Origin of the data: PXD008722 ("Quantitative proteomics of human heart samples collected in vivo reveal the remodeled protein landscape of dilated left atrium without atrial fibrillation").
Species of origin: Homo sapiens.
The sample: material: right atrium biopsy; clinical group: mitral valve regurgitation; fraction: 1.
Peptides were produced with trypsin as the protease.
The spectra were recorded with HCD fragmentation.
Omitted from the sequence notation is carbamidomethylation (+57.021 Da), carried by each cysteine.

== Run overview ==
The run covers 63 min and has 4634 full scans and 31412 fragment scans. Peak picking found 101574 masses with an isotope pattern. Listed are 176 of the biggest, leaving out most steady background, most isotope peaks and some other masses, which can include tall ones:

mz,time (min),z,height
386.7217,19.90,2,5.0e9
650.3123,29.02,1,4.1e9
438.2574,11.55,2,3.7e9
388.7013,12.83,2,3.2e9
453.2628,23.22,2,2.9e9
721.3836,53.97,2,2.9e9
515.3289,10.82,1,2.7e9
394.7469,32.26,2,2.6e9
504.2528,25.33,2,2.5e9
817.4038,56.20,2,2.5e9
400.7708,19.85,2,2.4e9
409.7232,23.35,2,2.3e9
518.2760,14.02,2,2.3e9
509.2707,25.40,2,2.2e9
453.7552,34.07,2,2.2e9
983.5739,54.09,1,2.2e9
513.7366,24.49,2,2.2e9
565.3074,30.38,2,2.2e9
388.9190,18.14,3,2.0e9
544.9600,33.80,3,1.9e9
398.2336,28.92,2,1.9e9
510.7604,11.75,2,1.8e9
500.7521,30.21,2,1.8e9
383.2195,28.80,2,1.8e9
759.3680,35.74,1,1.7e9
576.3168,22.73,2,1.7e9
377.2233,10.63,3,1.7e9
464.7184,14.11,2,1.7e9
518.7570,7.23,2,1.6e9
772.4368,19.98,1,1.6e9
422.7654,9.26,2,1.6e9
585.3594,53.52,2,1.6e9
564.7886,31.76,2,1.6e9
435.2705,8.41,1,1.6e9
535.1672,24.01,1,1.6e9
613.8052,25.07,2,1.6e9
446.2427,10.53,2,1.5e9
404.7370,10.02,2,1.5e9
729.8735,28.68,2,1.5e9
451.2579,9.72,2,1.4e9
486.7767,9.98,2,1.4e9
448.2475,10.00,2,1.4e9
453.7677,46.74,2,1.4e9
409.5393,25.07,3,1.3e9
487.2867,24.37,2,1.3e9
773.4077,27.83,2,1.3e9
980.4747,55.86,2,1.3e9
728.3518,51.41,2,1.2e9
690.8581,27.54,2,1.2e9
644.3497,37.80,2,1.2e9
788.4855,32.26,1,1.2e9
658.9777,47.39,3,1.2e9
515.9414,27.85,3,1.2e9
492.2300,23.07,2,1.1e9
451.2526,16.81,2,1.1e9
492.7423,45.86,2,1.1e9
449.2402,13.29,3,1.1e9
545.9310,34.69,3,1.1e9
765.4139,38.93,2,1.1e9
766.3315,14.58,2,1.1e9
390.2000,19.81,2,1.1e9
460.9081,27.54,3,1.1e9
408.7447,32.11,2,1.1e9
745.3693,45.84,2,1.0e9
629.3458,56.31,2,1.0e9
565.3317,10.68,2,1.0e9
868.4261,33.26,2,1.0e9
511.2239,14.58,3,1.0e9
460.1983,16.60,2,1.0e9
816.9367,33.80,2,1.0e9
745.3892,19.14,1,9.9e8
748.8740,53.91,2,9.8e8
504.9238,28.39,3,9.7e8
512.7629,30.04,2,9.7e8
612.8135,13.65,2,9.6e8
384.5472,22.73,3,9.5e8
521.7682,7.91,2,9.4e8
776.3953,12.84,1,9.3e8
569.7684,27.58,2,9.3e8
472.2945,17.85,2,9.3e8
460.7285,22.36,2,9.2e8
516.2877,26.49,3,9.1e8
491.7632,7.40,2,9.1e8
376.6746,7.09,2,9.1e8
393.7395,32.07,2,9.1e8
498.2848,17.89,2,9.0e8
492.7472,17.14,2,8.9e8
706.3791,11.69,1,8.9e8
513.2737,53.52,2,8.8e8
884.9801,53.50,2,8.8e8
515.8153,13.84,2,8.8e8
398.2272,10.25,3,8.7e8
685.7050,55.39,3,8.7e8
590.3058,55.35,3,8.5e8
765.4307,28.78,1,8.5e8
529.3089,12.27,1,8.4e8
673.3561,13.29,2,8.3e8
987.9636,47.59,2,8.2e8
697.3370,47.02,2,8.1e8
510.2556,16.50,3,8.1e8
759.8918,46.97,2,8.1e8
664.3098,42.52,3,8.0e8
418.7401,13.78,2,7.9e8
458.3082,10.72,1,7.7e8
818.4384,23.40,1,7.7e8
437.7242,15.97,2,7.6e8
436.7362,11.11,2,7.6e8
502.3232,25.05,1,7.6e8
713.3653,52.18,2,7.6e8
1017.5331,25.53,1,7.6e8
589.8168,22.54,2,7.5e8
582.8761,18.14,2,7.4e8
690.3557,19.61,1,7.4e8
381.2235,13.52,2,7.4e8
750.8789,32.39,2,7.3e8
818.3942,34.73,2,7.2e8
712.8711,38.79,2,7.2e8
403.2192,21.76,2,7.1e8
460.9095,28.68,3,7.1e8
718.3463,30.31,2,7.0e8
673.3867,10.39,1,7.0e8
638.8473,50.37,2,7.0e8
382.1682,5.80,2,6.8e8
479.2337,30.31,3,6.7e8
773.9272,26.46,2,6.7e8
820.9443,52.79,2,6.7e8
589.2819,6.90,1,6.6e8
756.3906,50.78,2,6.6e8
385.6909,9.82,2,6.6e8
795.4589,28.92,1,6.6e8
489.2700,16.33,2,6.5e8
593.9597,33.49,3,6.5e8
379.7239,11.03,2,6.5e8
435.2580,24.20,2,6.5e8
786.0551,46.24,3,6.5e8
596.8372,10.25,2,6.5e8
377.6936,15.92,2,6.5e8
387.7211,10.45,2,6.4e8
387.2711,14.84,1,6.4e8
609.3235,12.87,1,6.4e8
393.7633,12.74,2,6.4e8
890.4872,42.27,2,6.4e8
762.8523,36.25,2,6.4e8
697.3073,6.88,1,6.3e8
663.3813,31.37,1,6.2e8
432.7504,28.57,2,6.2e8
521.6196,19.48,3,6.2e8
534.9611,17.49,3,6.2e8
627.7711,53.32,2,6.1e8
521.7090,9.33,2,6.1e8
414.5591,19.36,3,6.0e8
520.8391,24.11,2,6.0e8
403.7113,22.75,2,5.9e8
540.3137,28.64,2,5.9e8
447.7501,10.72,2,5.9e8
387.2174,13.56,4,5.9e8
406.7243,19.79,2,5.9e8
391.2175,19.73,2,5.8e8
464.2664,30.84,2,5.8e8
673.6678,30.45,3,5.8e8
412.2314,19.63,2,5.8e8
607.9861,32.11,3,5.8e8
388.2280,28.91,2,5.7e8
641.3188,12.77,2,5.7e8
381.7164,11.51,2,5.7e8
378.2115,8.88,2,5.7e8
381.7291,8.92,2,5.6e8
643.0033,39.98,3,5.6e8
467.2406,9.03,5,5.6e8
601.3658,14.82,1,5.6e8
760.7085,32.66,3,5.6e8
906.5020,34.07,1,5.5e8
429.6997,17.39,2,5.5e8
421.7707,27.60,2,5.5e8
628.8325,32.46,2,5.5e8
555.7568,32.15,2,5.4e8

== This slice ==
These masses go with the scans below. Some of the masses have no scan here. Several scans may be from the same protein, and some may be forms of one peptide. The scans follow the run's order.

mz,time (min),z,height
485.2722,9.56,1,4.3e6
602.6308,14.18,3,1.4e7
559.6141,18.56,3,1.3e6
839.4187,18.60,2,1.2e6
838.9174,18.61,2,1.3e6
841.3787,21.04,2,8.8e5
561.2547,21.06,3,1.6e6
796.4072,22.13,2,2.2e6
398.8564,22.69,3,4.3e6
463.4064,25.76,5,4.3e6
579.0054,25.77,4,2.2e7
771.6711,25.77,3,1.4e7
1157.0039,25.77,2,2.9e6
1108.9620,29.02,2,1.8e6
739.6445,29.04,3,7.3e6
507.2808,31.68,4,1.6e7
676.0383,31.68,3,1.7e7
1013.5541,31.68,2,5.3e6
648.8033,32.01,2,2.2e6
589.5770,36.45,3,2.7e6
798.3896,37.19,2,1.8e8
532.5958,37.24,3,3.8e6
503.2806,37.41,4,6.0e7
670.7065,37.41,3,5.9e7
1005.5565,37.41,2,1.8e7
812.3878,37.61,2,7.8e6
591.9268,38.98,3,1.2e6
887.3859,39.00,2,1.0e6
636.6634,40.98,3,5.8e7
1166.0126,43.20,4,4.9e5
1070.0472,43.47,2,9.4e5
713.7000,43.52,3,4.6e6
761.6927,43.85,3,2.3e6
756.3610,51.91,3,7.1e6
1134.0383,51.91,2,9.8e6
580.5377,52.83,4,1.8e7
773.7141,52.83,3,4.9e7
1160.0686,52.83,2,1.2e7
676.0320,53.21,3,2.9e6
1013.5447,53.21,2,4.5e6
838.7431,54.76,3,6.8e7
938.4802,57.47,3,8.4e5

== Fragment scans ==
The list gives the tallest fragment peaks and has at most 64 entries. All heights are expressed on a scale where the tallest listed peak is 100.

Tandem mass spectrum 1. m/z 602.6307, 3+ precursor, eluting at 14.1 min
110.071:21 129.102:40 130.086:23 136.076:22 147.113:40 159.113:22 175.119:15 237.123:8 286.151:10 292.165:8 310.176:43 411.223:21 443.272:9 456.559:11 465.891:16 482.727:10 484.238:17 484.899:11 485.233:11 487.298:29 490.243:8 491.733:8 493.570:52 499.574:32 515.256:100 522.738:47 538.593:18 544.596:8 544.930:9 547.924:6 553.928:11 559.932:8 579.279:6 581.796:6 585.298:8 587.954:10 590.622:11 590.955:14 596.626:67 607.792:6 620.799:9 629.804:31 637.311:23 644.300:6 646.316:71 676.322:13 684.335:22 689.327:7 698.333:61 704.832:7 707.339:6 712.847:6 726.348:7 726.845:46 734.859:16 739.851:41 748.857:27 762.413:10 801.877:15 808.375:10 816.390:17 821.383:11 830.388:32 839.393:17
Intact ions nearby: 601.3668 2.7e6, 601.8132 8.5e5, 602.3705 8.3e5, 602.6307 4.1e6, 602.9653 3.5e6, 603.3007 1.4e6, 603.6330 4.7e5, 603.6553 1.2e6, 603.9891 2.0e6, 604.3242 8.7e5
Ion assignments:
mz,ion
147.113,y1 +K
310.176,y2 +Y
411.223,y3 +T
762.413,y6 +ITH
581.796,y9++ +RED
646.316,y10++ +E
515.256,b5
644.300,b6 +E
522.738,b9++ +RED
579.279,b10++ +I
629.804,b11++ +T
698.333,b12++ +H
748.857,b13++ +T
830.388,b14++ +Y
129.102,y1-H2O
130.086,y1-NH3
292.165,y2-H2O
637.311,y10-H2O++
801.877,y13-NH3++
620.799,b11-H2O++
689.327,b12-H2O++
739.851,b13-H2O++
821.383,b14-H2O++
159.113,a2
596.626,p-H2O+++
286.151,internal ER
110.071,Imm-H
136.076,Imm-Y
Candidate sequences:
1. SVGRDEREDITHTYK (0.99)
From: Protein-glutamine gamma-glutamyltransferase 2 (TGM2, P21980)

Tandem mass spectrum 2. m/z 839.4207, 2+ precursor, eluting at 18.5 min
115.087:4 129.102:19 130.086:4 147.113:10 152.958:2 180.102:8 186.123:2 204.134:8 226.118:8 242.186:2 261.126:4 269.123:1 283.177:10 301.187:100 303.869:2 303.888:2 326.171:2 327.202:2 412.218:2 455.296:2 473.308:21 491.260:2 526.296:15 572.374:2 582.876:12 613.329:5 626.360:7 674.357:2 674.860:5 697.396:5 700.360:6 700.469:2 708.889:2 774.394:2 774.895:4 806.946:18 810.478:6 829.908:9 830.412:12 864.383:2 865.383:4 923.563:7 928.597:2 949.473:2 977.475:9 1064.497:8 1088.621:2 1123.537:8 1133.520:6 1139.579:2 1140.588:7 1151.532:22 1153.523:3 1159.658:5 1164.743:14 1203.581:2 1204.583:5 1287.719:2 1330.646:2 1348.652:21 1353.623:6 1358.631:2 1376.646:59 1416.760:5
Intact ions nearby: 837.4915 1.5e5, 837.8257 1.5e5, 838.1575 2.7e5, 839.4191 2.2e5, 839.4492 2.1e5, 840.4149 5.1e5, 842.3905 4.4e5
Ion assignments:
mz,ion
147.113,y1 +K
204.134,y2 +G
301.187,y3 +P
526.296,y5 +PQ
613.329,y6 +S
700.360,y7 +S
774.394,y15++
864.383,b8
977.475,b9 +I
1064.497,b10 +S
1151.532,b11 +S
1376.646,b13 +PQ
129.102,y1-H2O
130.086,y1-NH3
186.123,y2-H2O
283.177,y3-H2O
412.218,y4-NH3
269.123,b2-NH3
1133.520,b11-H2O
1358.631,b13-H2O
949.473,a9
1123.537,a11
1348.652,a13
829.908,p-H2O++
830.412,p-NH3++
226.118,internal PQ
774.895,y15++ isotope
865.383,b8 isotope
Candidate sequences:
1. ERAMSTTSISSPQPGK with an M+1 precursor (0.99)
From: Drebrin-like protein (DBNL, Q9UJU6)

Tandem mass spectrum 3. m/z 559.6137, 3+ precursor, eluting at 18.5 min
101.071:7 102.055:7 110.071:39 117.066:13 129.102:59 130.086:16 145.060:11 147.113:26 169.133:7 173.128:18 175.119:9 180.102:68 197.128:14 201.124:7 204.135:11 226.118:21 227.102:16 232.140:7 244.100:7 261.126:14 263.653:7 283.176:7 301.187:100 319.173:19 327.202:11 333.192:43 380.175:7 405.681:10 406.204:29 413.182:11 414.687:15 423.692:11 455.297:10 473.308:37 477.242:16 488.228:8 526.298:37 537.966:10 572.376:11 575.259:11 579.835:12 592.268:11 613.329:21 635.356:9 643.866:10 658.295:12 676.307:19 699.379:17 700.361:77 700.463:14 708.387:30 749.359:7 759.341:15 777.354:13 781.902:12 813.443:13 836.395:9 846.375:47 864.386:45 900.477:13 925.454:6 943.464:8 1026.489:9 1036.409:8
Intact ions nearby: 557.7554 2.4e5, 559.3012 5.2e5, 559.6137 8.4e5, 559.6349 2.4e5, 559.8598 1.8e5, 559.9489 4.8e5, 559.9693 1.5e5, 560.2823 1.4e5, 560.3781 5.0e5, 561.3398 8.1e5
Ion assignments:
mz,ion
147.113,y1 +K
204.135,y2 +G
301.187,y3 +P
526.298,y5 +PQ
263.653,y5++
613.329,y6 +S
700.361,y7 +S
813.443,y8 +I
900.477,y9 +S
488.228,b4
575.259,b5 +S
676.307,b6 +T
777.354,b7 +T
864.386,b8 +S
129.102,y1-H2O
130.086,y1-NH3
283.176,y3-H2O
658.295,b6-H2O
759.341,b7-H2O
380.175,b7-H2O++
846.375,b8-H2O
423.692,b8-H2O++
102.055,a1
749.359,a7
836.395,a8
173.128,internal SI-CO
201.124,internal SI
226.118,internal PQ
101.071,Imm-Q
Candidate sequences:
1. ERAMSTTSISSPQPGK (0.99)
From: Drebrin-like protein (DBNL, Q9UJU6)

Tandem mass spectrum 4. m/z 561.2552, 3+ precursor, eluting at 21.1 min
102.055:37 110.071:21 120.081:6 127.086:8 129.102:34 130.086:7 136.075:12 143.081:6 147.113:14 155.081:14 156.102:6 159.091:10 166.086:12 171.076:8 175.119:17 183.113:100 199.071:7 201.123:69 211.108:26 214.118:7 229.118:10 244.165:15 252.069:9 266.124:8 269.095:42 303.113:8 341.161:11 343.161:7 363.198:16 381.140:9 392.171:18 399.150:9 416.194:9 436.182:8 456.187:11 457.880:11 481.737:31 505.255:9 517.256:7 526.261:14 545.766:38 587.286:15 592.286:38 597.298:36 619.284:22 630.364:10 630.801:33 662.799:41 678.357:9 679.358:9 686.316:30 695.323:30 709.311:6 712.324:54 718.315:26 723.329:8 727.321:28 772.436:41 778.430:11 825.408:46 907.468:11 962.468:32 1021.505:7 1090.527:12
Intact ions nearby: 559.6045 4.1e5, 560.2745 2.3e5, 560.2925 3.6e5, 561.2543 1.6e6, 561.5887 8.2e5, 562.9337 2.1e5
Ion assignments:
mz,ion
175.119,y1 +R
363.198,y3 +ST
526.261,y4 +Y
597.298,y5 +A
712.324,y6 +N(+0.98)
825.408,y7 +L
962.468,y8 +H
481.737,y8++
517.256,y9++ +A
1090.527,y10 +G
545.766,y10++
619.284,y11++ +M(+15.99)
662.799,y12++ +S
727.321,y13++ +E
229.118,b2 +EV
587.286,y11-CH4SO++
630.801,y12-CH4SO++
695.323,y13-CH4SO++
718.315,y13-H2O++
211.108,b2-H2O
102.055,a1
201.123,a2
266.124,internal GAH
110.071,Imm-H
136.075,Imm-Y
Candidate sequences:
1. EVESM(+15.99)GAHLN(+0.98)AYSTR (0.99)
From: Cytochrome b-c1 complex subunit 1, mitochondrial (UQCRC1, P31930)

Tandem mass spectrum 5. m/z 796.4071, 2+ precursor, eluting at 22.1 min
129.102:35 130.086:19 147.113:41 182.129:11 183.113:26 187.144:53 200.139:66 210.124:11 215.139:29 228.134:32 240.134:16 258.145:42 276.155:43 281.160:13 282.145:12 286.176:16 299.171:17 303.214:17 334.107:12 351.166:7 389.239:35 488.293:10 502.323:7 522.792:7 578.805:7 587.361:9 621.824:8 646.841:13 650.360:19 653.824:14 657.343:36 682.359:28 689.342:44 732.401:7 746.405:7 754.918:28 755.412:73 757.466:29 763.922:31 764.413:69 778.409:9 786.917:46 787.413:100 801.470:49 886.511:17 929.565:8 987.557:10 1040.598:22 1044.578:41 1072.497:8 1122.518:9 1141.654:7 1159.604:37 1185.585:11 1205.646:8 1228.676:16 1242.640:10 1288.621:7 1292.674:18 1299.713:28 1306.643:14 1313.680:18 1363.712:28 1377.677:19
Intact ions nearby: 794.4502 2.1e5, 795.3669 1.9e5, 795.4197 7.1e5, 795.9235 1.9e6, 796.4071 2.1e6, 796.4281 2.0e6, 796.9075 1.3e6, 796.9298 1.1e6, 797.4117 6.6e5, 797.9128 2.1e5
Ion assignments:
mz,ion
147.113,y1 +K
488.293,y4 +RGQ
587.361,y5 +V
757.466,y7 +GL
886.511,y8 +E
987.557,y9 +T
1044.578,y10 +G
522.792,y10++
1159.604,y11 +D
1306.643,y12 +M(+15.99)
653.824,y12++
1377.677,y13 +A
689.342,y13++
215.139,b2 +TI
286.176,b3 +A
129.102,y1-H2O
130.086,y1-NH3
258.145,y2-NH3
1242.640,y12-CH4SO
1288.621,y12-H2O
621.824,y12-CH4SO++
1313.680,y13-CH4SO
657.343,y13-CH4SO++
187.144,a2
764.413,p-CH4SO++
334.107,internal AM(+15.99)D
Candidate sequences:
1. TIAM(+15.99)DGTEGLVRGQK (0.99)
From: ATP synthase F(1) complex subunit beta, mitochondrial (ATP5F1B, P06576)

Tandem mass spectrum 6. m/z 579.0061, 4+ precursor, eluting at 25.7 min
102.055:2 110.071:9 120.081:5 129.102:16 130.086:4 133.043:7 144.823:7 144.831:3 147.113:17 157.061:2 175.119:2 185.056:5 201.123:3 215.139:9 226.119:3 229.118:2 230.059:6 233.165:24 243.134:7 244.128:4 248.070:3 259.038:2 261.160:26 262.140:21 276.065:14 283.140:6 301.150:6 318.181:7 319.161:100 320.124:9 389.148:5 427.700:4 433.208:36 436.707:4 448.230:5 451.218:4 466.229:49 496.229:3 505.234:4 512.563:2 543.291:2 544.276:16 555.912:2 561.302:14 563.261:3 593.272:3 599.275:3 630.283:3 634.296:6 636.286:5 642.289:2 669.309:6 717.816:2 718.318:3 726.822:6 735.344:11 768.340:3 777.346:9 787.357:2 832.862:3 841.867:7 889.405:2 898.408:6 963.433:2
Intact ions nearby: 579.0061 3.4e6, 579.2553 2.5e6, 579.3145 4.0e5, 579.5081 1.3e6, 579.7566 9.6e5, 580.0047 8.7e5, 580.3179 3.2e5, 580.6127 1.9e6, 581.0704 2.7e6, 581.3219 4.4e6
Ion assignments:
mz,ion
175.119,y1 +R
448.230,y3 +LC
563.261,y4 +D
634.296,y5 +A
735.344,y6 +T
436.707,y7++ +H
505.234,y8++ +H
669.309,y11++ +GRD
726.822,y12++ +N(+0.98)
777.346,y13++ +T
841.867,y14++ +E
898.408,y15++ +L
599.275,y15+++
642.289,y16+++ +E
276.065,b2 +CD
389.148,b3 +L
427.700,y7-H2O++
496.229,y8-H2O++
717.816,y12-H2O++
768.340,y13-H2O++
832.862,y14-H2O++
889.405,y15-H2O++
133.043,a1
248.070,a2
102.055,Imm-E
110.071,Imm-H
718.318,y12-H2O++ isotope
Candidate sequences:
1. CDLELETN(+0.98)GRDHHTADLCR (0.98)
From: Protein-glutamine gamma-glutamyltransferase 2 (TGM2, P21980)

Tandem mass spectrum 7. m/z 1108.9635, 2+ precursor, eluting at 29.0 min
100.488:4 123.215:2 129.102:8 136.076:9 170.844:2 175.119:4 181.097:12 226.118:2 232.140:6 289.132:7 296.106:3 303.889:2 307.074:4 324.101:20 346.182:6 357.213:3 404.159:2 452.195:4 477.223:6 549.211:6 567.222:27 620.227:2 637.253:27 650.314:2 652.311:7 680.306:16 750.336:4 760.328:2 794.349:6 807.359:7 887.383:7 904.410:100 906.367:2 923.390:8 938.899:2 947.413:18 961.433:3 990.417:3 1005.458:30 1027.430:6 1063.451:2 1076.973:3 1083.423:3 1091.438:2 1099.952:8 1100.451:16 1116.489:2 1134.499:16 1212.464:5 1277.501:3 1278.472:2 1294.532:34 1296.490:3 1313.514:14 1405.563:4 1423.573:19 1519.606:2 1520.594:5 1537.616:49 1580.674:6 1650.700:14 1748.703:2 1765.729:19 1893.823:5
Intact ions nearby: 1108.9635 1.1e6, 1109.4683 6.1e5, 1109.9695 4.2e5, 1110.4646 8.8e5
Ion assignments:
mz,ion
175.119,y1 +R
232.140,y2 +G
346.182,y3 +N
477.223,y4 +M
637.253,y5 +C
750.336,y6 +I
807.359,y7 +G
904.410,y8 +P
1005.458,y9 +T
1134.499,y10 +E
1294.532,y11 +C
1423.573,y12 +E
1537.616,y13 +N
1650.700,y14 +I
1765.729,y15 +D
1893.823,y16 +K
947.413,y16++
1027.430,y17++ +C
324.101,b2 +YC
452.195,b3 +K
567.222,b4 +D
680.306,b5 +I
794.349,b6 +N
923.390,b7 +E
1083.423,b8 +C
1212.464,b9 +E
1313.514,b10 +T
1580.674,b13 +PGI
620.227,y5-NH3
887.383,y8-NH3
1116.489,y10-H2O
1277.501,y11-NH3
1405.563,y12-H2O
1519.606,y13-H2O
1520.594,y13-NH3
1748.703,y15-NH3
938.899,y16-NH3++
549.211,b4-H2O
906.367,b7-NH3
1296.490,b10-NH3
296.106,a2
652.311,a5
1099.952,p-H2O++
1100.451,p-NH3++
289.132,internal CK
357.213,internal KDI
404.159,internal CKD
136.076,Imm-Y
Candidate sequences:
1. YCKDINECETPGICMNGR (0.99)
From: Fibrillin-1 (FBN1, P35555)

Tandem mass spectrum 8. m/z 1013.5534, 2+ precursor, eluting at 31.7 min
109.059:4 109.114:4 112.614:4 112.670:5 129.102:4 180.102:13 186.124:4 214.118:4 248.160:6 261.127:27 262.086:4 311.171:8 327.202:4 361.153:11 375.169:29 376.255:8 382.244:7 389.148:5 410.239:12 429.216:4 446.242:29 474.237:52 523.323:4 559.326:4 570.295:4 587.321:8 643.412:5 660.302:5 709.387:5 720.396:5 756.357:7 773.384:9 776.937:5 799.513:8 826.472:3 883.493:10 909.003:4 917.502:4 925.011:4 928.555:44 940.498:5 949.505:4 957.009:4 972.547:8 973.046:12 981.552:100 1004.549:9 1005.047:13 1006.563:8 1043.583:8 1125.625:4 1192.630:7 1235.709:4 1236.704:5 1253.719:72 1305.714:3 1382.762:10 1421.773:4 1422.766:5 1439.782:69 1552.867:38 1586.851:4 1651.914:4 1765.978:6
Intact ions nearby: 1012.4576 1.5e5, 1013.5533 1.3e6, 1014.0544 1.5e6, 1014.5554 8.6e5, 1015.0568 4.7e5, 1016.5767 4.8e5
Ion assignments:
mz,ion
248.160,y2 +TK
376.255,y3 +K
643.412,y6 +GPI
799.513,y7 +R
928.555,y8 +E
1043.583,y9 +D
1253.719,y11 +PI
1382.762,y12 +E
1439.782,y13 +G
720.396,y13++
1552.867,y14 +I
776.937,y14++
826.472,y15++ +V
1765.978,y16 +N
883.493,y16++
957.009,y17++ +M(+15.99)
261.127,b2 +IM(+15.99)
375.169,b3 +N
474.237,b4 +V
587.321,b5 +I
773.384,b7 +GE
940.498,b17++
129.102,y1-H2O
1235.709,y11-H2O
1236.704,y11-NH3
1421.773,y13-H2O
1422.766,y13-NH3
925.011,y17-CH4SO++
311.171,b3-CH4SO
410.239,b4-CH4SO
523.323,b5-CH4SO
570.295,b5-NH3
709.387,b7-CH4SO
756.357,b7-NH3
1586.851,b15-CH4SO
446.242,a4
559.326,a5
981.552,p-CH4SO++
1004.549,p-H2O++
1005.047,p-NH3++
186.124,internal NV-CO
214.118,internal NV
262.086,internal M(+15.99)N
327.202,internal NVI
361.153,internal M(+15.99)NV
Candidate sequences:
1. IM(+15.99)NVIGEPIDERGPIKTK (0.99)
From: ATP synthase F(1) complex subunit beta, mitochondrial (ATP5F1B, P06576)

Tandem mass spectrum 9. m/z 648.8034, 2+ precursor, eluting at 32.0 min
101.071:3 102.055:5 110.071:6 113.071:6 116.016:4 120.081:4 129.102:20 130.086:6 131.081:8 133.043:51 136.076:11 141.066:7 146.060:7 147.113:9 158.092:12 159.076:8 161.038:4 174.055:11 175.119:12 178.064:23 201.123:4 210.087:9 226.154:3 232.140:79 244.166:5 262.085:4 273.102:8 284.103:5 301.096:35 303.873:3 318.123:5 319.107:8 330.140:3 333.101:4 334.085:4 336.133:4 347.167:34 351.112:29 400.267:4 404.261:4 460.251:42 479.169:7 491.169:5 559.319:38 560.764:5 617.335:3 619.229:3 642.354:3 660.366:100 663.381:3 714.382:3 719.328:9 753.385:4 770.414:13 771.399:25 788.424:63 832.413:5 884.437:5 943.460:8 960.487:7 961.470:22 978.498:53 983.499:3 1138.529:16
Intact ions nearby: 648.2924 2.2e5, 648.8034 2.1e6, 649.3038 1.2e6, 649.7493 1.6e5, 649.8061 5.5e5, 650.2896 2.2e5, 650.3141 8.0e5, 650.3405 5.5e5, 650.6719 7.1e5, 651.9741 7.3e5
Ion assignments:
mz,ion
175.119,y1 +R
232.140,y2 +G
347.167,y3 +D
460.251,y4 +I
559.319,y5 +V
660.366,y6 +T
788.424,y7 +Q
978.498,y8 +W(+3.99)
1138.529,y9 +C
159.076,b2 +GT
319.107,b3 +C
158.092,y1-NH3
330.140,y3-NH3
642.354,y6-H2O
770.414,y7-H2O
771.399,y7-NH3
960.487,y8-H2O
961.470,y8-NH3
560.764,y9-H2O++
141.066,b2-H2O
301.096,b3-H2O
491.169,b4-H2O
619.229,b5-H2O
131.081,a2
201.123,internal TV
262.085,internal TC
351.112,internal CW(+3.99)
479.169,internal CW(+3.99)Q
101.071,Imm-Q
133.043,Imm-C(cam)
Candidate sequences:
1. GTCW(+3.99)QTVIDGR (0.90)
From: Fibrillin-1 (FBN1, P35555)

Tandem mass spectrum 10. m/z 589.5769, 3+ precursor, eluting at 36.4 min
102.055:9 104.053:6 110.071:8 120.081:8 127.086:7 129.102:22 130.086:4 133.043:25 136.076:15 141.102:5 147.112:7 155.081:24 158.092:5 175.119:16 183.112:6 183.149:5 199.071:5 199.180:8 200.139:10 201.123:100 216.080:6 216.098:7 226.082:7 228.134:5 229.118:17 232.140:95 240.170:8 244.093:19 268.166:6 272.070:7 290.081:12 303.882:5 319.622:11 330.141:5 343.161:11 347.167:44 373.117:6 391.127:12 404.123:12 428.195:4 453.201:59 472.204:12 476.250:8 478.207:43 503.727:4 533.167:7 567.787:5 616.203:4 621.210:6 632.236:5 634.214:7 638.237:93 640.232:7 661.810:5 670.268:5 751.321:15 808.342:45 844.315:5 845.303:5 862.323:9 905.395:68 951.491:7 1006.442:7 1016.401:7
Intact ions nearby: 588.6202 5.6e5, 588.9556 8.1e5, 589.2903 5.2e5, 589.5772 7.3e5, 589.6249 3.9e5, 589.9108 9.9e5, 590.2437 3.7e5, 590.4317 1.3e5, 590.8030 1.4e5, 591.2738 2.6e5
Ion assignments:
mz,ion
175.119,y1 +R
232.140,y2 +G
347.167,y3 +N(+0.98)
478.207,y4 +M
638.237,y5 +C
319.622,y5++
751.321,y6 +I
808.342,y7 +G
905.395,y8 +P
453.201,y8++
1006.442,y9 +T
503.727,y9++
229.118,b2 +DI
343.161,b3 +N
472.204,b4 +E
632.236,b5 +C
862.323,b7 +ET
1016.401,b9 +PG
158.092,y1-NH3
330.141,y3-NH3
621.210,y5-NH3
844.315,b7-H2O
845.303,b7-NH3
201.123,a2
127.086,internal PG-CO
155.081,internal PG
200.139,internal IN-CO
216.098,internal NE-CO
226.082,internal NE-H2O
228.134,internal IN
244.093,internal NE
268.166,internal PGI
272.070,internal EC-H2O
290.081,internal EC
373.117,internal CET-H2O
391.127,internal CET
404.123,internal NEC
428.195,internal PGIC
533.167,internal NECE
102.055,Imm-E
104.053,Imm-M
133.043,Imm-C(cam)
Candidate sequences:
1. DINECETPGICMN(+0.98)GR (0.99)
From: Fibrillin-1 (FBN1, P35555)

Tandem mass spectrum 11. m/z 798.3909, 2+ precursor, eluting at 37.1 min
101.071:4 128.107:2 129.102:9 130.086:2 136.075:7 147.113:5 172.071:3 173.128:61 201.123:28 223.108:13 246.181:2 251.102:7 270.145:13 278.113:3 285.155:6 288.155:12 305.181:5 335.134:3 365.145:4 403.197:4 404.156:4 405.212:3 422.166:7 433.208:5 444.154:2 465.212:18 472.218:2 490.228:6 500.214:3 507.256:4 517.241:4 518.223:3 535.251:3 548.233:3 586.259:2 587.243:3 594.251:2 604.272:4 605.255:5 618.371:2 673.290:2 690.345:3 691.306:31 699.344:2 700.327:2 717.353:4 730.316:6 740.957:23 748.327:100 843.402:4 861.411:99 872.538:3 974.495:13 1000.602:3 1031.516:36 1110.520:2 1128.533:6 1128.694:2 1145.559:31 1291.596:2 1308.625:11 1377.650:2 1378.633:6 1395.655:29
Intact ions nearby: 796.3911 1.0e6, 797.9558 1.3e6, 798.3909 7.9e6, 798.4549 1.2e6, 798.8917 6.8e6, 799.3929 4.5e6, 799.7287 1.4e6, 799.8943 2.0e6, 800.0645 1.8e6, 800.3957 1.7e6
Ion assignments:
mz,ion
147.113,y1 +K
305.181,y3 +GT
465.212,y4 +C
594.251,y5 +E
691.306,y6 +P
748.327,y7 +G
861.411,y8 +L
974.495,y9 +I
1031.516,y10 +G
1145.559,y11 +N
1308.625,y12 +Y
1395.655,y13 +S
201.123,b2 +TV
288.155,b3 +S
1291.596,b12
129.102,y1-H2O
130.086,y1-NH3
673.290,y6-H2O
730.316,y7-H2O
843.402,y8-H2O
507.256,y10-H2O++
1128.533,y11-NH3
1377.650,y13-H2O
1378.633,y13-NH3
270.145,b3-H2O
433.208,b4-H2O
548.233,b5-NH3
604.272,b6-H2O
605.255,b6-NH3
717.353,b7-H2O
173.128,a2
172.071,internal NG
223.108,internal SY-CO
251.102,internal SY
278.113,internal YN
285.155,internal NGI
335.134,internal YNG
365.145,internal SYN
422.166,internal SYNG
444.154,internal GPEC
136.075,Imm-Y
Candidate sequences:
1. TVSYNGILGPECGTK (0.99)
From: Protein-glutamine gamma-glutamyltransferase 2 (TGM2, P21980)

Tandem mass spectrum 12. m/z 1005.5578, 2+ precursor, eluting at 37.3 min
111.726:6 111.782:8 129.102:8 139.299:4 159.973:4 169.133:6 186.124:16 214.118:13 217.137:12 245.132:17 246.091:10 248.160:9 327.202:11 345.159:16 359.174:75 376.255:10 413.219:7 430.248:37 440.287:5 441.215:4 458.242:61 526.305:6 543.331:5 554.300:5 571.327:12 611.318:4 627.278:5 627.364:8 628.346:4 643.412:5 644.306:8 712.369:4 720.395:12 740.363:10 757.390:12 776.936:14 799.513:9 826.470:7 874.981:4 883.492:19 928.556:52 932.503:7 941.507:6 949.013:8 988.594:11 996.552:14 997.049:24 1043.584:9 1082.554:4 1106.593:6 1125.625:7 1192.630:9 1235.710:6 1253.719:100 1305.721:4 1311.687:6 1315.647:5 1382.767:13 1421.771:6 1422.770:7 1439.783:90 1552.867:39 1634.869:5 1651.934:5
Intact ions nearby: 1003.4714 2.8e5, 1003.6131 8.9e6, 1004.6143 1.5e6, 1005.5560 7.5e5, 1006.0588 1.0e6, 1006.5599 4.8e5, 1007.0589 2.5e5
Compared with scan 8, this peptide measures about 15.99 Da lighter. Recurring here: that scan's y11, y12, y13, y13++, y14, y14++, y15++ and y16++. Moved by the same mass: scan 8's b2 to 245.132, b3 to 359.174, b4 to 458.242, b5 to 571.327, b7 to 757.390.
Ion assignments:
mz,ion
248.160,y2 +TK
376.255,y3 +K
643.412,y6 +GPI
799.513,y7 +R
928.556,y8 +E
1043.584,y9 +D
1253.719,y11 +PI
627.364,y11++
1382.767,y12 +E
1439.783,y13 +G
720.395,y13++
1552.867,y14 +I
776.936,y14++
1651.934,y15 +V
826.470,y15++
883.492,y16++ +N
949.013,y17++ +M
245.132,b2 +IM
359.174,b3 +N
458.242,b4 +V
571.327,b5 +I
628.346,b6 +G
757.390,b7 +E
1082.554,b10 +PID
932.503,b17++
129.102,y1-H2O
1235.710,y11-H2O
1421.771,y13-H2O
874.981,y16-NH3++
441.215,b4-NH3
554.300,b5-NH3
611.318,b6-NH3
740.363,b7-NH3
217.137,a2
430.248,a4
543.331,a5
996.552,p-H2O++
997.049,p-NH3++
186.124,internal NV-CO
214.118,internal NV
246.091,internal MN
327.202,internal NVI
345.159,internal MNV
440.287,internal PIKT
1422.770,y13-H2O isotope
Candidate sequences:
1. IMNVIGEPIDERGPIKTK (0.99)
From: ATP synthase F(1) complex subunit beta, mitochondrial (ATP5F1B, P06576)

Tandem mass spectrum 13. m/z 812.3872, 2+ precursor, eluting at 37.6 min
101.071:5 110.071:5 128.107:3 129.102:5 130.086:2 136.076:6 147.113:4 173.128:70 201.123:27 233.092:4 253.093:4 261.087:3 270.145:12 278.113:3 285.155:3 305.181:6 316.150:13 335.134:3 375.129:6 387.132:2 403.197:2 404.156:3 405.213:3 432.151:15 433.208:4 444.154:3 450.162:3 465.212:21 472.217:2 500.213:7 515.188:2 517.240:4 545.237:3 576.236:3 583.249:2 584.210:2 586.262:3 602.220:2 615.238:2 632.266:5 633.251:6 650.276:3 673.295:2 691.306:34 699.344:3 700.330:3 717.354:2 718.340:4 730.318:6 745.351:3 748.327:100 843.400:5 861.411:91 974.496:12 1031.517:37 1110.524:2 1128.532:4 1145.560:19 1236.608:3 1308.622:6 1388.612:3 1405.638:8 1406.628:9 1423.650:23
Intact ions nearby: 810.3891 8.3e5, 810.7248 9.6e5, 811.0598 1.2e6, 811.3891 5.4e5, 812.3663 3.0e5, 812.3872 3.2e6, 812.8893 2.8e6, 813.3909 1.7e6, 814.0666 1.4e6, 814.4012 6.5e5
Against scan 11, this peptide measures about 27.99 Da heavier. Shared peaks include scan 11's y4, y6, y7, y8, y9, y10, y11 and y12. Shifted by that mass: that scan's b3 to 316.150, y13 to 1423.650.
Ion assignments:
mz,ion
147.113,y1 +K
305.181,y3 +GT
465.212,y4 +C
691.306,y6 +PE
748.327,y7 +G
861.411,y8 +L
974.496,y9 +I
1031.517,y10 +G
1145.560,y11 +N
1308.622,y12 +Y
1423.650,y13 +S(+27.99)
201.123,b2 +TV
316.150,b3 +S(+27.99)
650.276,b6 +YNG
129.102,y1-H2O
130.086,y1-NH3
673.295,y6-H2O
730.318,y7-H2O
843.400,y8-H2O
1128.532,y11-NH3
1405.638,y13-H2O
1406.628,y13-NH3
632.266,b6-H2O
633.251,b6-NH3
745.351,b7-H2O
173.128,a2
278.113,internal YN
285.155,internal NGI
335.134,internal YNG
387.132,internal PEC
444.154,internal GPEC
450.162,internal S(+27.99)YNG
136.076,Imm-Y
Candidate sequences:
1. TVS(+27.99)YNGILGPECGTK (0.90)
From: Protein-glutamine gamma-glutamyltransferase 2 (TGM2, P21980)

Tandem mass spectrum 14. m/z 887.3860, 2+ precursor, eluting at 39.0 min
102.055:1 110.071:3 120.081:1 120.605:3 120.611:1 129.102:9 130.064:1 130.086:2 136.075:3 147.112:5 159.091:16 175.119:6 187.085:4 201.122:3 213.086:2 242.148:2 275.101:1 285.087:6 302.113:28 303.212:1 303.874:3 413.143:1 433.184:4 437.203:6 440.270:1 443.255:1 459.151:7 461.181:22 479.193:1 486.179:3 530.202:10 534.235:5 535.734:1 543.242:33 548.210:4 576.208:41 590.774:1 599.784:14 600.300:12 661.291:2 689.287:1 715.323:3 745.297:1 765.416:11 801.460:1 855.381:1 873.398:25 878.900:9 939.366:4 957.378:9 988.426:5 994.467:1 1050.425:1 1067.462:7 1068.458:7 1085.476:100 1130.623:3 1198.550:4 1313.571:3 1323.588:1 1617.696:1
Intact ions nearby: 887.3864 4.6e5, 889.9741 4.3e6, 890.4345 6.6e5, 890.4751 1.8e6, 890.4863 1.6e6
Ion assignments:
mz,ion
147.112,y1 +K
303.212,y2 +R
440.270,y3 +H
600.300,y4 +C
715.323,y5 +D
873.398,y7 +GT
437.203,y7++
988.426,y8 +D
1085.476,y9 +P
543.242,y9++
1198.550,y10 +I
599.784,y10++
1313.571,y11 +D
275.101,b2 +(-17.03)-QY
461.181,b3 +W
576.208,b4 +D
689.287,b5 +I
129.102,y1-H2O
130.086,y1-NH3
855.381,y7-H2O
1067.462,y9-H2O
1068.458,y9-NH3
534.235,y9-H2O++
590.774,y10-H2O++
433.184,a3
548.210,a4
661.291,a5
213.086,internal PD
302.113,internal WD
486.179,internal PDGTD
110.071,Imm-H
136.075,Imm-Y
159.091,Imm-W
Candidate sequences:
1. (-17.03)-QYWDIPDGTDCHRK (0.99)
From: NADH dehydrogenase [ubiquinone] 1 alpha subcomplex subunit 11 (NDUFA11, Q86Y39)

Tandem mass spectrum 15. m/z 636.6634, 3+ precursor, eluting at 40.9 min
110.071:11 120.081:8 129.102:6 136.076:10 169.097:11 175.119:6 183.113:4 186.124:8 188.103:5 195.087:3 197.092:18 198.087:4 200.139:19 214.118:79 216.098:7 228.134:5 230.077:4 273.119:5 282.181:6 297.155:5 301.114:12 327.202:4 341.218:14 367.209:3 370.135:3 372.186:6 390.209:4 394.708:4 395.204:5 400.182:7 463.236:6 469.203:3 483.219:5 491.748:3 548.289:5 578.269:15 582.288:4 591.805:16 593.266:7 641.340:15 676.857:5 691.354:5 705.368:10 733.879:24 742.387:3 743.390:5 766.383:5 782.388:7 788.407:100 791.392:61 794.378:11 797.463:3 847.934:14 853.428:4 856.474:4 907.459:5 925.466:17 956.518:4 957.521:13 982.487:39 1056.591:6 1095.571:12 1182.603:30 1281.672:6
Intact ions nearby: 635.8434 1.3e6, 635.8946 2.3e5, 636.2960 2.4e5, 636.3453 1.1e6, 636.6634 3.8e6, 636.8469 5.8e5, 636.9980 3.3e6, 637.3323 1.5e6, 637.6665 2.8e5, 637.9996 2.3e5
Ion assignments: nothing assigned
Candidate sequences: unknown

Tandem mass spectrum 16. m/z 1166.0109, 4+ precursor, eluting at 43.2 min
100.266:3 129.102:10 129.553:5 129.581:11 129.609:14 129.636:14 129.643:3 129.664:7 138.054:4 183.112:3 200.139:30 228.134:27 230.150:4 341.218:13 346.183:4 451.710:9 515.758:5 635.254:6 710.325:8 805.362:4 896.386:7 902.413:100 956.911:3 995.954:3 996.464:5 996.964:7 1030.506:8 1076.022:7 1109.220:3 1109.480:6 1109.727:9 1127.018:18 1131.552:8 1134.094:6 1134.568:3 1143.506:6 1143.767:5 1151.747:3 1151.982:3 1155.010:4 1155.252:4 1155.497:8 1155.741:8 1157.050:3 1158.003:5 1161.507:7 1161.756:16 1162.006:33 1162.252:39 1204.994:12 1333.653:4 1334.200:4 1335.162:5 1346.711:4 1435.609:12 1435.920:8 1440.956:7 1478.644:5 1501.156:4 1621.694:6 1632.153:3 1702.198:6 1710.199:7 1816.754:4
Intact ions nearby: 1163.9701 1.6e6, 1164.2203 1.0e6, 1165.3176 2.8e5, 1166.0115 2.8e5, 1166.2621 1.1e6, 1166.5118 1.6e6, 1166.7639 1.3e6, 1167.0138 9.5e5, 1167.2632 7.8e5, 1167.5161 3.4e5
Ion assignments:
mz,ion
346.183,y3 +NGR
635.254,y5 +CE
805.362,y7 +GI
902.413,y8 +P
451.710,y8++
1030.506,y9 +K
515.758,y9++
1131.552,y10 +T
710.325,y12++ +CQ
896.386,y15++ +ENE
1204.994,y21++
1478.644,y38+++
1109.220,y38++++
228.134,b2 +NL
341.218,b3 +I
1127.018,b19++
1621.694,b28++
200.139,a2
1161.507,p-H2O++++
1161.756,p-NH3++++
230.150,internal TK
1109.480,y38++++ isotope
1109.727,y38++++ 2nd isotope
1162.006,p-NH3++++ isotope
1162.252,p-NH3++++ 2nd isotope
Candidate sequences:
1. NLIGTYMCICGPGYQRRPDGEGCVDENECQTKPGICENGR (0.90)
From: Fibrillin-1 (FBN1, P35555)

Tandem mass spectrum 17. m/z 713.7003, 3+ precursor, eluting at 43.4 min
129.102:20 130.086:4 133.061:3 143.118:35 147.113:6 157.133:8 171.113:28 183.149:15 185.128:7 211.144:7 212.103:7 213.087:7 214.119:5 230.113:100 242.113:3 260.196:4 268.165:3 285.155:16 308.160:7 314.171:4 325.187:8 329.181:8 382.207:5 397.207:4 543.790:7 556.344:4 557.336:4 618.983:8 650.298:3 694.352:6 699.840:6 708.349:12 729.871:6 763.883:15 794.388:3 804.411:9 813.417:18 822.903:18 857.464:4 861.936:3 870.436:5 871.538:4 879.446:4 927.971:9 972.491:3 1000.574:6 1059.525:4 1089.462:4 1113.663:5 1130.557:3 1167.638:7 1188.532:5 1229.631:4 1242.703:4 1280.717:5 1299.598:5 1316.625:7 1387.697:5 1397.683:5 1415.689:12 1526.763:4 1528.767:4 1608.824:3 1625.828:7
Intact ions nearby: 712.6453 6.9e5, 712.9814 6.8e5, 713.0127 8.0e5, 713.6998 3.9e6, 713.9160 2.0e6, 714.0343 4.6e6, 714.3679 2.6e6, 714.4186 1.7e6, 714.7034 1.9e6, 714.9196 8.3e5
Ion assignments:
mz,ion
133.061,y1 +N
230.113,y2 +P
329.181,y3 +V
556.344,y5 +VK
543.790,y9++
1387.697,y12 +SVD
694.352,y12++
729.871,y13++ +A
794.388,y14++ +E
822.903,y15++ +G
879.446,y16++ +L
927.971,y17++ +P
618.983,y17+++
171.113,b2 +AV
285.155,b3 +N
382.207,b4 +P
212.103,y2-H2O
213.087,y2-NH3
870.436,y16-H2O++
143.118,a2
183.149,internal PL-CO
211.144,internal PL
214.119,internal VN
268.165,internal PLG
325.187,internal NPL
397.207,internal PLGE
Candidate sequences:
1. AVNPLGEASVDCRVDVKVPN (0.99)
From: Myosin-binding protein H-like (MYBPHL, A2RUH7)
Further peaks fit a co-eluting peptide: ALELENDRLLLK, charge 2, m/z 713.92; its peaks: y1 147.113, b2 185.128, y2 260.196, b3 314.171, y7 871.538, y8 1000.574, y9 1113.663, b10 1167.638, y10 1242.703, b11 1280.717

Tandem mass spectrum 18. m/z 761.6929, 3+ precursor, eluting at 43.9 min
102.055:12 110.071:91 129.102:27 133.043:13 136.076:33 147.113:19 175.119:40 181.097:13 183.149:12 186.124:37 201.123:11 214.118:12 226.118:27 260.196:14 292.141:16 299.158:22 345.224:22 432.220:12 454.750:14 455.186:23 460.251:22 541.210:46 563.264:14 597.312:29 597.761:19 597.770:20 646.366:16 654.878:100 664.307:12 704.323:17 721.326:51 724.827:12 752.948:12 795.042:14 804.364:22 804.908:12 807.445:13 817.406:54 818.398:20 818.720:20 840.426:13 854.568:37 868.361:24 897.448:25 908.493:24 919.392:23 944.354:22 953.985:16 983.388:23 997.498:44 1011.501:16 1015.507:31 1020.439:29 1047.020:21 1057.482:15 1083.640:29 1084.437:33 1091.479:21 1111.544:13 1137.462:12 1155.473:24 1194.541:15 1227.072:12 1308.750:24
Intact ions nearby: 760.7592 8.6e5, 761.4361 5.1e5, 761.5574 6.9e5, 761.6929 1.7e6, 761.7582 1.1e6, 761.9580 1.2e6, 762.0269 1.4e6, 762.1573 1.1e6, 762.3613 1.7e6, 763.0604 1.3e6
Ion assignments:
mz,ion
175.119,y1 +R
432.220,y3 +QE
563.264,y4 +M
664.307,y5 +T
721.326,y6 +G
868.361,y7 +M(+15.99)
983.388,y8 +D
1084.437,y9 +T
1155.473,y10 +A
817.406,b8
1015.507,b10 +PT
804.364,y7-CH4SO
919.392,y8-CH4SO
1020.439,y9-CH4SO
1091.479,y10-CH4SO
1137.462,y10-H2O
724.827,y13-H2O++
997.498,b10-H2O
183.149,a2
102.055,Imm-E
136.076,Imm-Y
Candidate sequences:
1. IPSAVGYQ(+0.98)PTLATDM(+15.99)GTMQER (0.80)
2. anything else (0.20)
From: ATP synthase F(1) complex subunit beta, mitochondrial (ATP5F1B, P06576), if the peptide is right

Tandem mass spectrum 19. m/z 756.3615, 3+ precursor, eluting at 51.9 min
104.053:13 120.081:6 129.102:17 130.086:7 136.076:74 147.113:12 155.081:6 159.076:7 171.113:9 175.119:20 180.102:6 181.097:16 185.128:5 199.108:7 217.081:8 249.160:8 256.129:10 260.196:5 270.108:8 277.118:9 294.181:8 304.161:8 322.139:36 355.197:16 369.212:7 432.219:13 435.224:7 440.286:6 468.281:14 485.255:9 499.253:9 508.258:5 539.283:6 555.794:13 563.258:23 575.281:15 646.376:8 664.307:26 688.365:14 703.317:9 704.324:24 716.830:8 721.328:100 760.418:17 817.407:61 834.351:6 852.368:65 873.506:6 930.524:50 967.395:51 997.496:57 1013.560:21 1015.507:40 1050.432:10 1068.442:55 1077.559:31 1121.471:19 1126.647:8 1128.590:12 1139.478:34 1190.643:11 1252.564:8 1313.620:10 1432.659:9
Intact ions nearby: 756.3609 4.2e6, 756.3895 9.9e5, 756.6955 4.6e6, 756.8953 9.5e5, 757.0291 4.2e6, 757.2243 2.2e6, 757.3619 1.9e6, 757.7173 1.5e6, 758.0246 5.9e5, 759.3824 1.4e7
Ion assignments:
mz,ion
175.119,y1 +R
304.161,y2 +E
432.219,y3 +Q
563.258,y4 +M
664.307,y5 +T
721.328,y6 +G
852.368,y7 +M
967.395,y8 +D
1068.442,y9 +T
1139.478,y10 +A
1252.564,y11 +L
369.212,b4
468.281,b5 +V
688.365,b7 +GY
817.407,b8 +Q(+0.98)
1015.507,b10 +PT
1128.590,b11 +L
703.317,y6-H2O
834.351,y7-H2O
1050.432,y9-H2O
1121.471,y10-H2O
1432.659,y13-H2O
716.830,y13-H2O++
997.496,b10-H2O
440.286,a5
159.076,internal SA
171.113,internal AV
181.097,internal PT-H2O
185.128,internal LA
199.108,internal PT
217.081,internal TD
256.129,internal PSA
355.197,internal PSAV
575.281,internal PSAVGY
104.053,Imm-M
136.076,Imm-Y
Candidate sequences:
1. IPSAVGYQ(+0.98)PTLATDMGTMQER (0.98)
From: ATP synthase F(1) complex subunit beta, mitochondrial (ATP5F1B, P06576)

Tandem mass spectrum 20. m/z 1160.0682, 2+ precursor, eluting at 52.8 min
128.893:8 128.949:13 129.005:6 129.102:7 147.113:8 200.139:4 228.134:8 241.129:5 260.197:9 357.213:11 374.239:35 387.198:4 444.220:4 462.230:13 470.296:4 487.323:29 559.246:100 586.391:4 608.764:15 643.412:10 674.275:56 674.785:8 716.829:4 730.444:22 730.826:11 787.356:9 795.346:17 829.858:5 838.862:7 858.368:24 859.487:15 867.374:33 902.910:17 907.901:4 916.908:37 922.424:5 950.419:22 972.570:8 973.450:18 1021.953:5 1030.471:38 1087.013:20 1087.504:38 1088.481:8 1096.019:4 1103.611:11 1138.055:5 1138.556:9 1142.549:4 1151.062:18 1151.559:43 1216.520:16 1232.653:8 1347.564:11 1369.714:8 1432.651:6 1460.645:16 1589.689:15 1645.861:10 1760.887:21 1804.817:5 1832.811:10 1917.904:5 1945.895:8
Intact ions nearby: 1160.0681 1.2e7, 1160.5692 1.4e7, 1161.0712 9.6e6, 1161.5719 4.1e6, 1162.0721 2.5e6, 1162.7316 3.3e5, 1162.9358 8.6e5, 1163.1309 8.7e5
Ion assignments:
mz,ion
147.113,y1 +K
260.197,y2 +L
374.239,y3 +N
487.323,y4 +I
586.391,y5 +V
643.412,y6 +G
730.444,y7 +S
859.487,y8 +E
972.570,y9 +I
1103.611,y10 +M
1232.653,y11 +E
1369.714,y12 +H
1645.861,y14 +LY
1760.887,y15 +D
387.198,b3 +TRE
444.220,b4 +G
559.246,b5 +N(+0.98)
674.275,b6 +D
787.356,b7 +L
950.419,b8 +Y
1216.520,b10 +HE
608.764,b10++
1347.564,b11 +M
1460.645,b12 +I
730.826,b12++
1589.689,b13 +E
795.346,b13++
838.862,b14++ +S
867.374,b15++ +G
1832.811,b16 +V
916.908,b16++
1945.895,b17 +I
973.450,b17++
1030.471,b18++ +N
1087.013,b19++ +L
129.102,y1-H2O
357.213,y3-NH3
470.296,y4-NH3
241.129,b2-NH3
829.858,b14-H2O++
858.368,b15-H2O++
907.901,b16-H2O++
1021.953,b18-NH3++
922.424,a8
1432.651,a12
1804.817,a16
1917.904,a17
1151.062,p-H2O++
1151.559,p-NH3++
200.139,internal IN-CO
228.134,internal IN
Candidate sequences:
1. TREGN(+0.98)DLYHEMIESGVINLK (0.99)
From: ATP synthase F(1) complex subunit beta, mitochondrial (ATP5F1B, P06576)

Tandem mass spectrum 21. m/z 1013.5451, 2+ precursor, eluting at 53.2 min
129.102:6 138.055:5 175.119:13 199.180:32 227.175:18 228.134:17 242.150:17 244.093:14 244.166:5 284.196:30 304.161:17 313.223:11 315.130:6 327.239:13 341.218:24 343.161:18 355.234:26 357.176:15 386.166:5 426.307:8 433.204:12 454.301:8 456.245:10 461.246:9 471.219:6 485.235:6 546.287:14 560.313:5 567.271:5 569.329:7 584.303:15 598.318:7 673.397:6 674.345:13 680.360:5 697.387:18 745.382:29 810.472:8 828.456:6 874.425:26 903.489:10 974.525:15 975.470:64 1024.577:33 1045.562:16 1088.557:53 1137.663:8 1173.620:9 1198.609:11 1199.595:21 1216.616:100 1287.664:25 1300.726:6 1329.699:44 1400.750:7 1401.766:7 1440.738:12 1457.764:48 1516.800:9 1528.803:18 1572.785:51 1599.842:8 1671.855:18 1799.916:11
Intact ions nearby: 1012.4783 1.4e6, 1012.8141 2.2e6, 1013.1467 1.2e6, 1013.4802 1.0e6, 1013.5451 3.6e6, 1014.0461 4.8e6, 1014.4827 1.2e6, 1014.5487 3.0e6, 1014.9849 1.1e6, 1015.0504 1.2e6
Ion assignments:
mz,ion
175.119,y1 +R
304.161,y2 +E
433.204,y3 +E
546.287,y4 +L
674.345,y5 +Q
745.382,y6 +A
874.425,y7 +Q(+0.98)
975.470,y8 +T
1088.557,y9 +L
1216.616,y10 +Q
1329.699,y11 +I
1457.764,y12 +Q
1572.785,y13 +D
1671.855,y14 +V
1799.916,y16 +GA
227.175,b2 +II
284.196,b3 +G
355.234,b4 +A
454.301,b5 +V
569.329,b6 +D
697.387,b7 +Q
810.472,b8 +I
1198.609,y10-H2O
1199.595,y10-NH3
1440.738,y12-NH3
680.360,b7-NH3
199.180,a2
327.239,a4
426.307,a5
228.134,internal GAV
242.150,internal QI
244.093,internal DQ
341.218,internal IGAV
343.161,internal VDQ
357.176,internal DQI
456.245,internal VDQI
485.235,internal DQIQ
Candidate sequences:
1. IIGAVDQIQLTQ(+0.98)AQLEER (0.99)
From: Caveolae-associated protein 1 (CAVIN1, Q6NZI2)

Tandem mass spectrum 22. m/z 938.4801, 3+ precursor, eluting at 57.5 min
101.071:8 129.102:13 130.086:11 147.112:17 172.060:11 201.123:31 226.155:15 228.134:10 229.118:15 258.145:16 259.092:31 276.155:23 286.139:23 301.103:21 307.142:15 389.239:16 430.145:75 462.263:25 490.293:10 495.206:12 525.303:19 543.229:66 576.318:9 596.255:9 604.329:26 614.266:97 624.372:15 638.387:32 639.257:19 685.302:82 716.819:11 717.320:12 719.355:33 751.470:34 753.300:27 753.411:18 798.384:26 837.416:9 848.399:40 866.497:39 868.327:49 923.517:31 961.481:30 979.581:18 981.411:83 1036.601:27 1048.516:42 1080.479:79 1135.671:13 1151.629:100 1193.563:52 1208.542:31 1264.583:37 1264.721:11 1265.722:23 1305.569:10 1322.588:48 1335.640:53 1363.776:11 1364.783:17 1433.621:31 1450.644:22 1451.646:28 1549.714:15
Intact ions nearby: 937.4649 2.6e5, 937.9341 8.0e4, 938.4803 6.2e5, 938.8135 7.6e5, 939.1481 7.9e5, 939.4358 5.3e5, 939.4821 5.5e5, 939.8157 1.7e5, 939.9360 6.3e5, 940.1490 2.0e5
Ion assignments:
mz,ion
147.112,y1 +K
276.155,y2 +E
389.239,y3 +I
604.329,y5 +SQ
719.355,y6 +D
848.399,y7 +E
961.481,y8 +L
1048.516,y9 +S
1208.542,y10 +C
1322.588,y11 +N
1450.644,y12 +Q
1549.714,y13 +V
229.118,b2 +DL
525.303,b5 +PKA
624.372,b6 +V
753.411,b7 +E
866.497,b8 +L
979.581,b9 +L
490.293,b9++
1036.601,b10 +G
1151.629,b11 +D
576.318,b11++
1264.721,b12 +I
1363.776,b13 +V
129.102,y1-H2O
130.086,y1-NH3
258.145,y2-H2O
1305.569,y11-NH3
1433.621,y12-NH3
716.819,y12-H2O++
717.320,y12-NH3++
201.123,a2
226.155,internal PK
228.134,internal VQ
286.139,internal LGD
638.387,internal PKAVEL
101.071,Imm-Q
1364.783,b13 isotope
1451.646,y12 isotope
Candidate sequences:
1. DLPKAVELLGDIVQNCSLEDSQIEK (0.99)
From: Cytochrome b-c1 complex subunit 1, mitochondrial (UQCRC1, P31930)

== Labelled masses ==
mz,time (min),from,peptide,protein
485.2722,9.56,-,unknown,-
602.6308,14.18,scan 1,SVGRDEREDITHTYK,TGM2
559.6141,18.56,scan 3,ERAMSTTSISSPQPGK,DBNL
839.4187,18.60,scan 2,ERAMSTTSISSPQPGK with an M+1 precursor,DBNL
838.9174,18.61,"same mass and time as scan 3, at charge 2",ERAMSTTSISSPQPGK,DBNL
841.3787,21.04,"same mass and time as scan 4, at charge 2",EVESM(+15.99)GAHLN(+0.98)AYSTR,UQCRC1
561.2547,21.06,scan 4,EVESM(+15.99)GAHLN(+0.98)AYSTR,UQCRC1
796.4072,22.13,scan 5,TIAM(+15.99)DGTEGLVRGQK,ATP5F1B
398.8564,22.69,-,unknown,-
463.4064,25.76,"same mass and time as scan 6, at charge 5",CDLELETN(+0.98)GRDHHTADLCR,TGM2
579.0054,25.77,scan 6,CDLELETN(+0.98)GRDHHTADLCR,TGM2
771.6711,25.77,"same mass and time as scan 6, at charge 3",CDLELETN(+0.98)GRDHHTADLCR,TGM2
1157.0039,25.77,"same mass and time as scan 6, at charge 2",CDLELETN(+0.98)GRDHHTADLCR,TGM2
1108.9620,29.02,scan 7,YCKDINECETPGICMNGR,FBN1
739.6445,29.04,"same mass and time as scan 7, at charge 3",YCKDINECETPGICMNGR,FBN1
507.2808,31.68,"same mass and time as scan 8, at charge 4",IM(+15.99)NVIGEPIDERGPIKTK,ATP5F1B
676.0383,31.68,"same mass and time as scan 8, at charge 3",IM(+15.99)NVIGEPIDERGPIKTK,ATP5F1B
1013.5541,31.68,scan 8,IM(+15.99)NVIGEPIDERGPIKTK,ATP5F1B
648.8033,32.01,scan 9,GTCW(+3.99)QTVIDGR,FBN1
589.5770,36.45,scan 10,DINECETPGICMN(+0.98)GR,FBN1
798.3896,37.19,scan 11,TVSYNGILGPECGTK,TGM2
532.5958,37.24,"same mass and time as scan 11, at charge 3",TVSYNGILGPECGTK,TGM2
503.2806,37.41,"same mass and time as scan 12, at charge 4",IMNVIGEPIDERGPIKTK,ATP5F1B
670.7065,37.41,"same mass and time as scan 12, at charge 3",IMNVIGEPIDERGPIKTK,ATP5F1B
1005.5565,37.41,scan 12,IMNVIGEPIDERGPIKTK,ATP5F1B
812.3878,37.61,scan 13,TVS(+27.99)YNGILGPECGTK,TGM2
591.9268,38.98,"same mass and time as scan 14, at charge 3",(-17.03)-QYWDIPDGTDCHRK,NDUFA11
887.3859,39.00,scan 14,(-17.03)-QYWDIPDGTDCHRK,NDUFA11
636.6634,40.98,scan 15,unknown,-
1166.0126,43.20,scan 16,NLIGTYMCICGPGYQRRPDGEGCVDENECQTKPGICENGR,FBN1
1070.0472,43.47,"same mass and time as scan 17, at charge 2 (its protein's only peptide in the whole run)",AVNPLGEASVDCRVDVKVPN,MYBPHL (rests on one peptide)
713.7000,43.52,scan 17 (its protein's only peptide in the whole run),AVNPLGEASVDCRVDVKVPN,MYBPHL (rests on one peptide)
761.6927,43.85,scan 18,IPSAVGYQ(+0.98)PTLATDM(+15.99)GTMQER (uncertain),"ATP5F1B, if the peptide is right"
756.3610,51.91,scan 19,IPSAVGYQ(+0.98)PTLATDMGTMQER,ATP5F1B
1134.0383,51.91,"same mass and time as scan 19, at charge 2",IPSAVGYQ(+0.98)PTLATDMGTMQER,ATP5F1B
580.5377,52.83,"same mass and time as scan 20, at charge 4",TREGN(+0.98)DLYHEMIESGVINLK,ATP5F1B
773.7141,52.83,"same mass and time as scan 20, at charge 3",TREGN(+0.98)DLYHEMIESGVINLK,ATP5F1B
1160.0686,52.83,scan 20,TREGN(+0.98)DLYHEMIESGVINLK,ATP5F1B
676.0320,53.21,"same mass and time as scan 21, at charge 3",IIGAVDQIQLTQ(+0.98)AQLEER,CAVIN1
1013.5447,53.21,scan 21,IIGAVDQIQLTQ(+0.98)AQLEER,CAVIN1
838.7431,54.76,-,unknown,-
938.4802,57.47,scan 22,DLPKAVELLGDIVQNCSLEDSQIEK,UQCRC1

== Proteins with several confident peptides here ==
- Scans 1, 6, 11 and 13: 3 peptides of Protein-glutamine gamma-glutamyltransferase 2 (TGM2, P21980). These scans cover residues 10-28, 430-444 and 513-527 of its 687 residues.
- Scans 4 and 22: 2 peptides of Cytochrome b-c1 complex subunit 1, mitochondrial (UQCRC1, P31930). These scans cover residues 112-126 and 139-163 of its 480 residues.
- Scans 5, 8, 12, 19 and 20: 4 peptides of ATP synthase F(1) complex subunit beta, mitochondrial (ATP5F1B, P06576). These scans cover residues 110-124, 144-161, 240-259 and 325-345 of its 529 residues. Scan 18 may belong here too.
- Scans 7, 9, 10 and 16: 4 peptides of Fibrillin-1 (FBN1, P35555). These scans cover residues 610-627, 851-861 and 2267-2306 of its 2871 residues.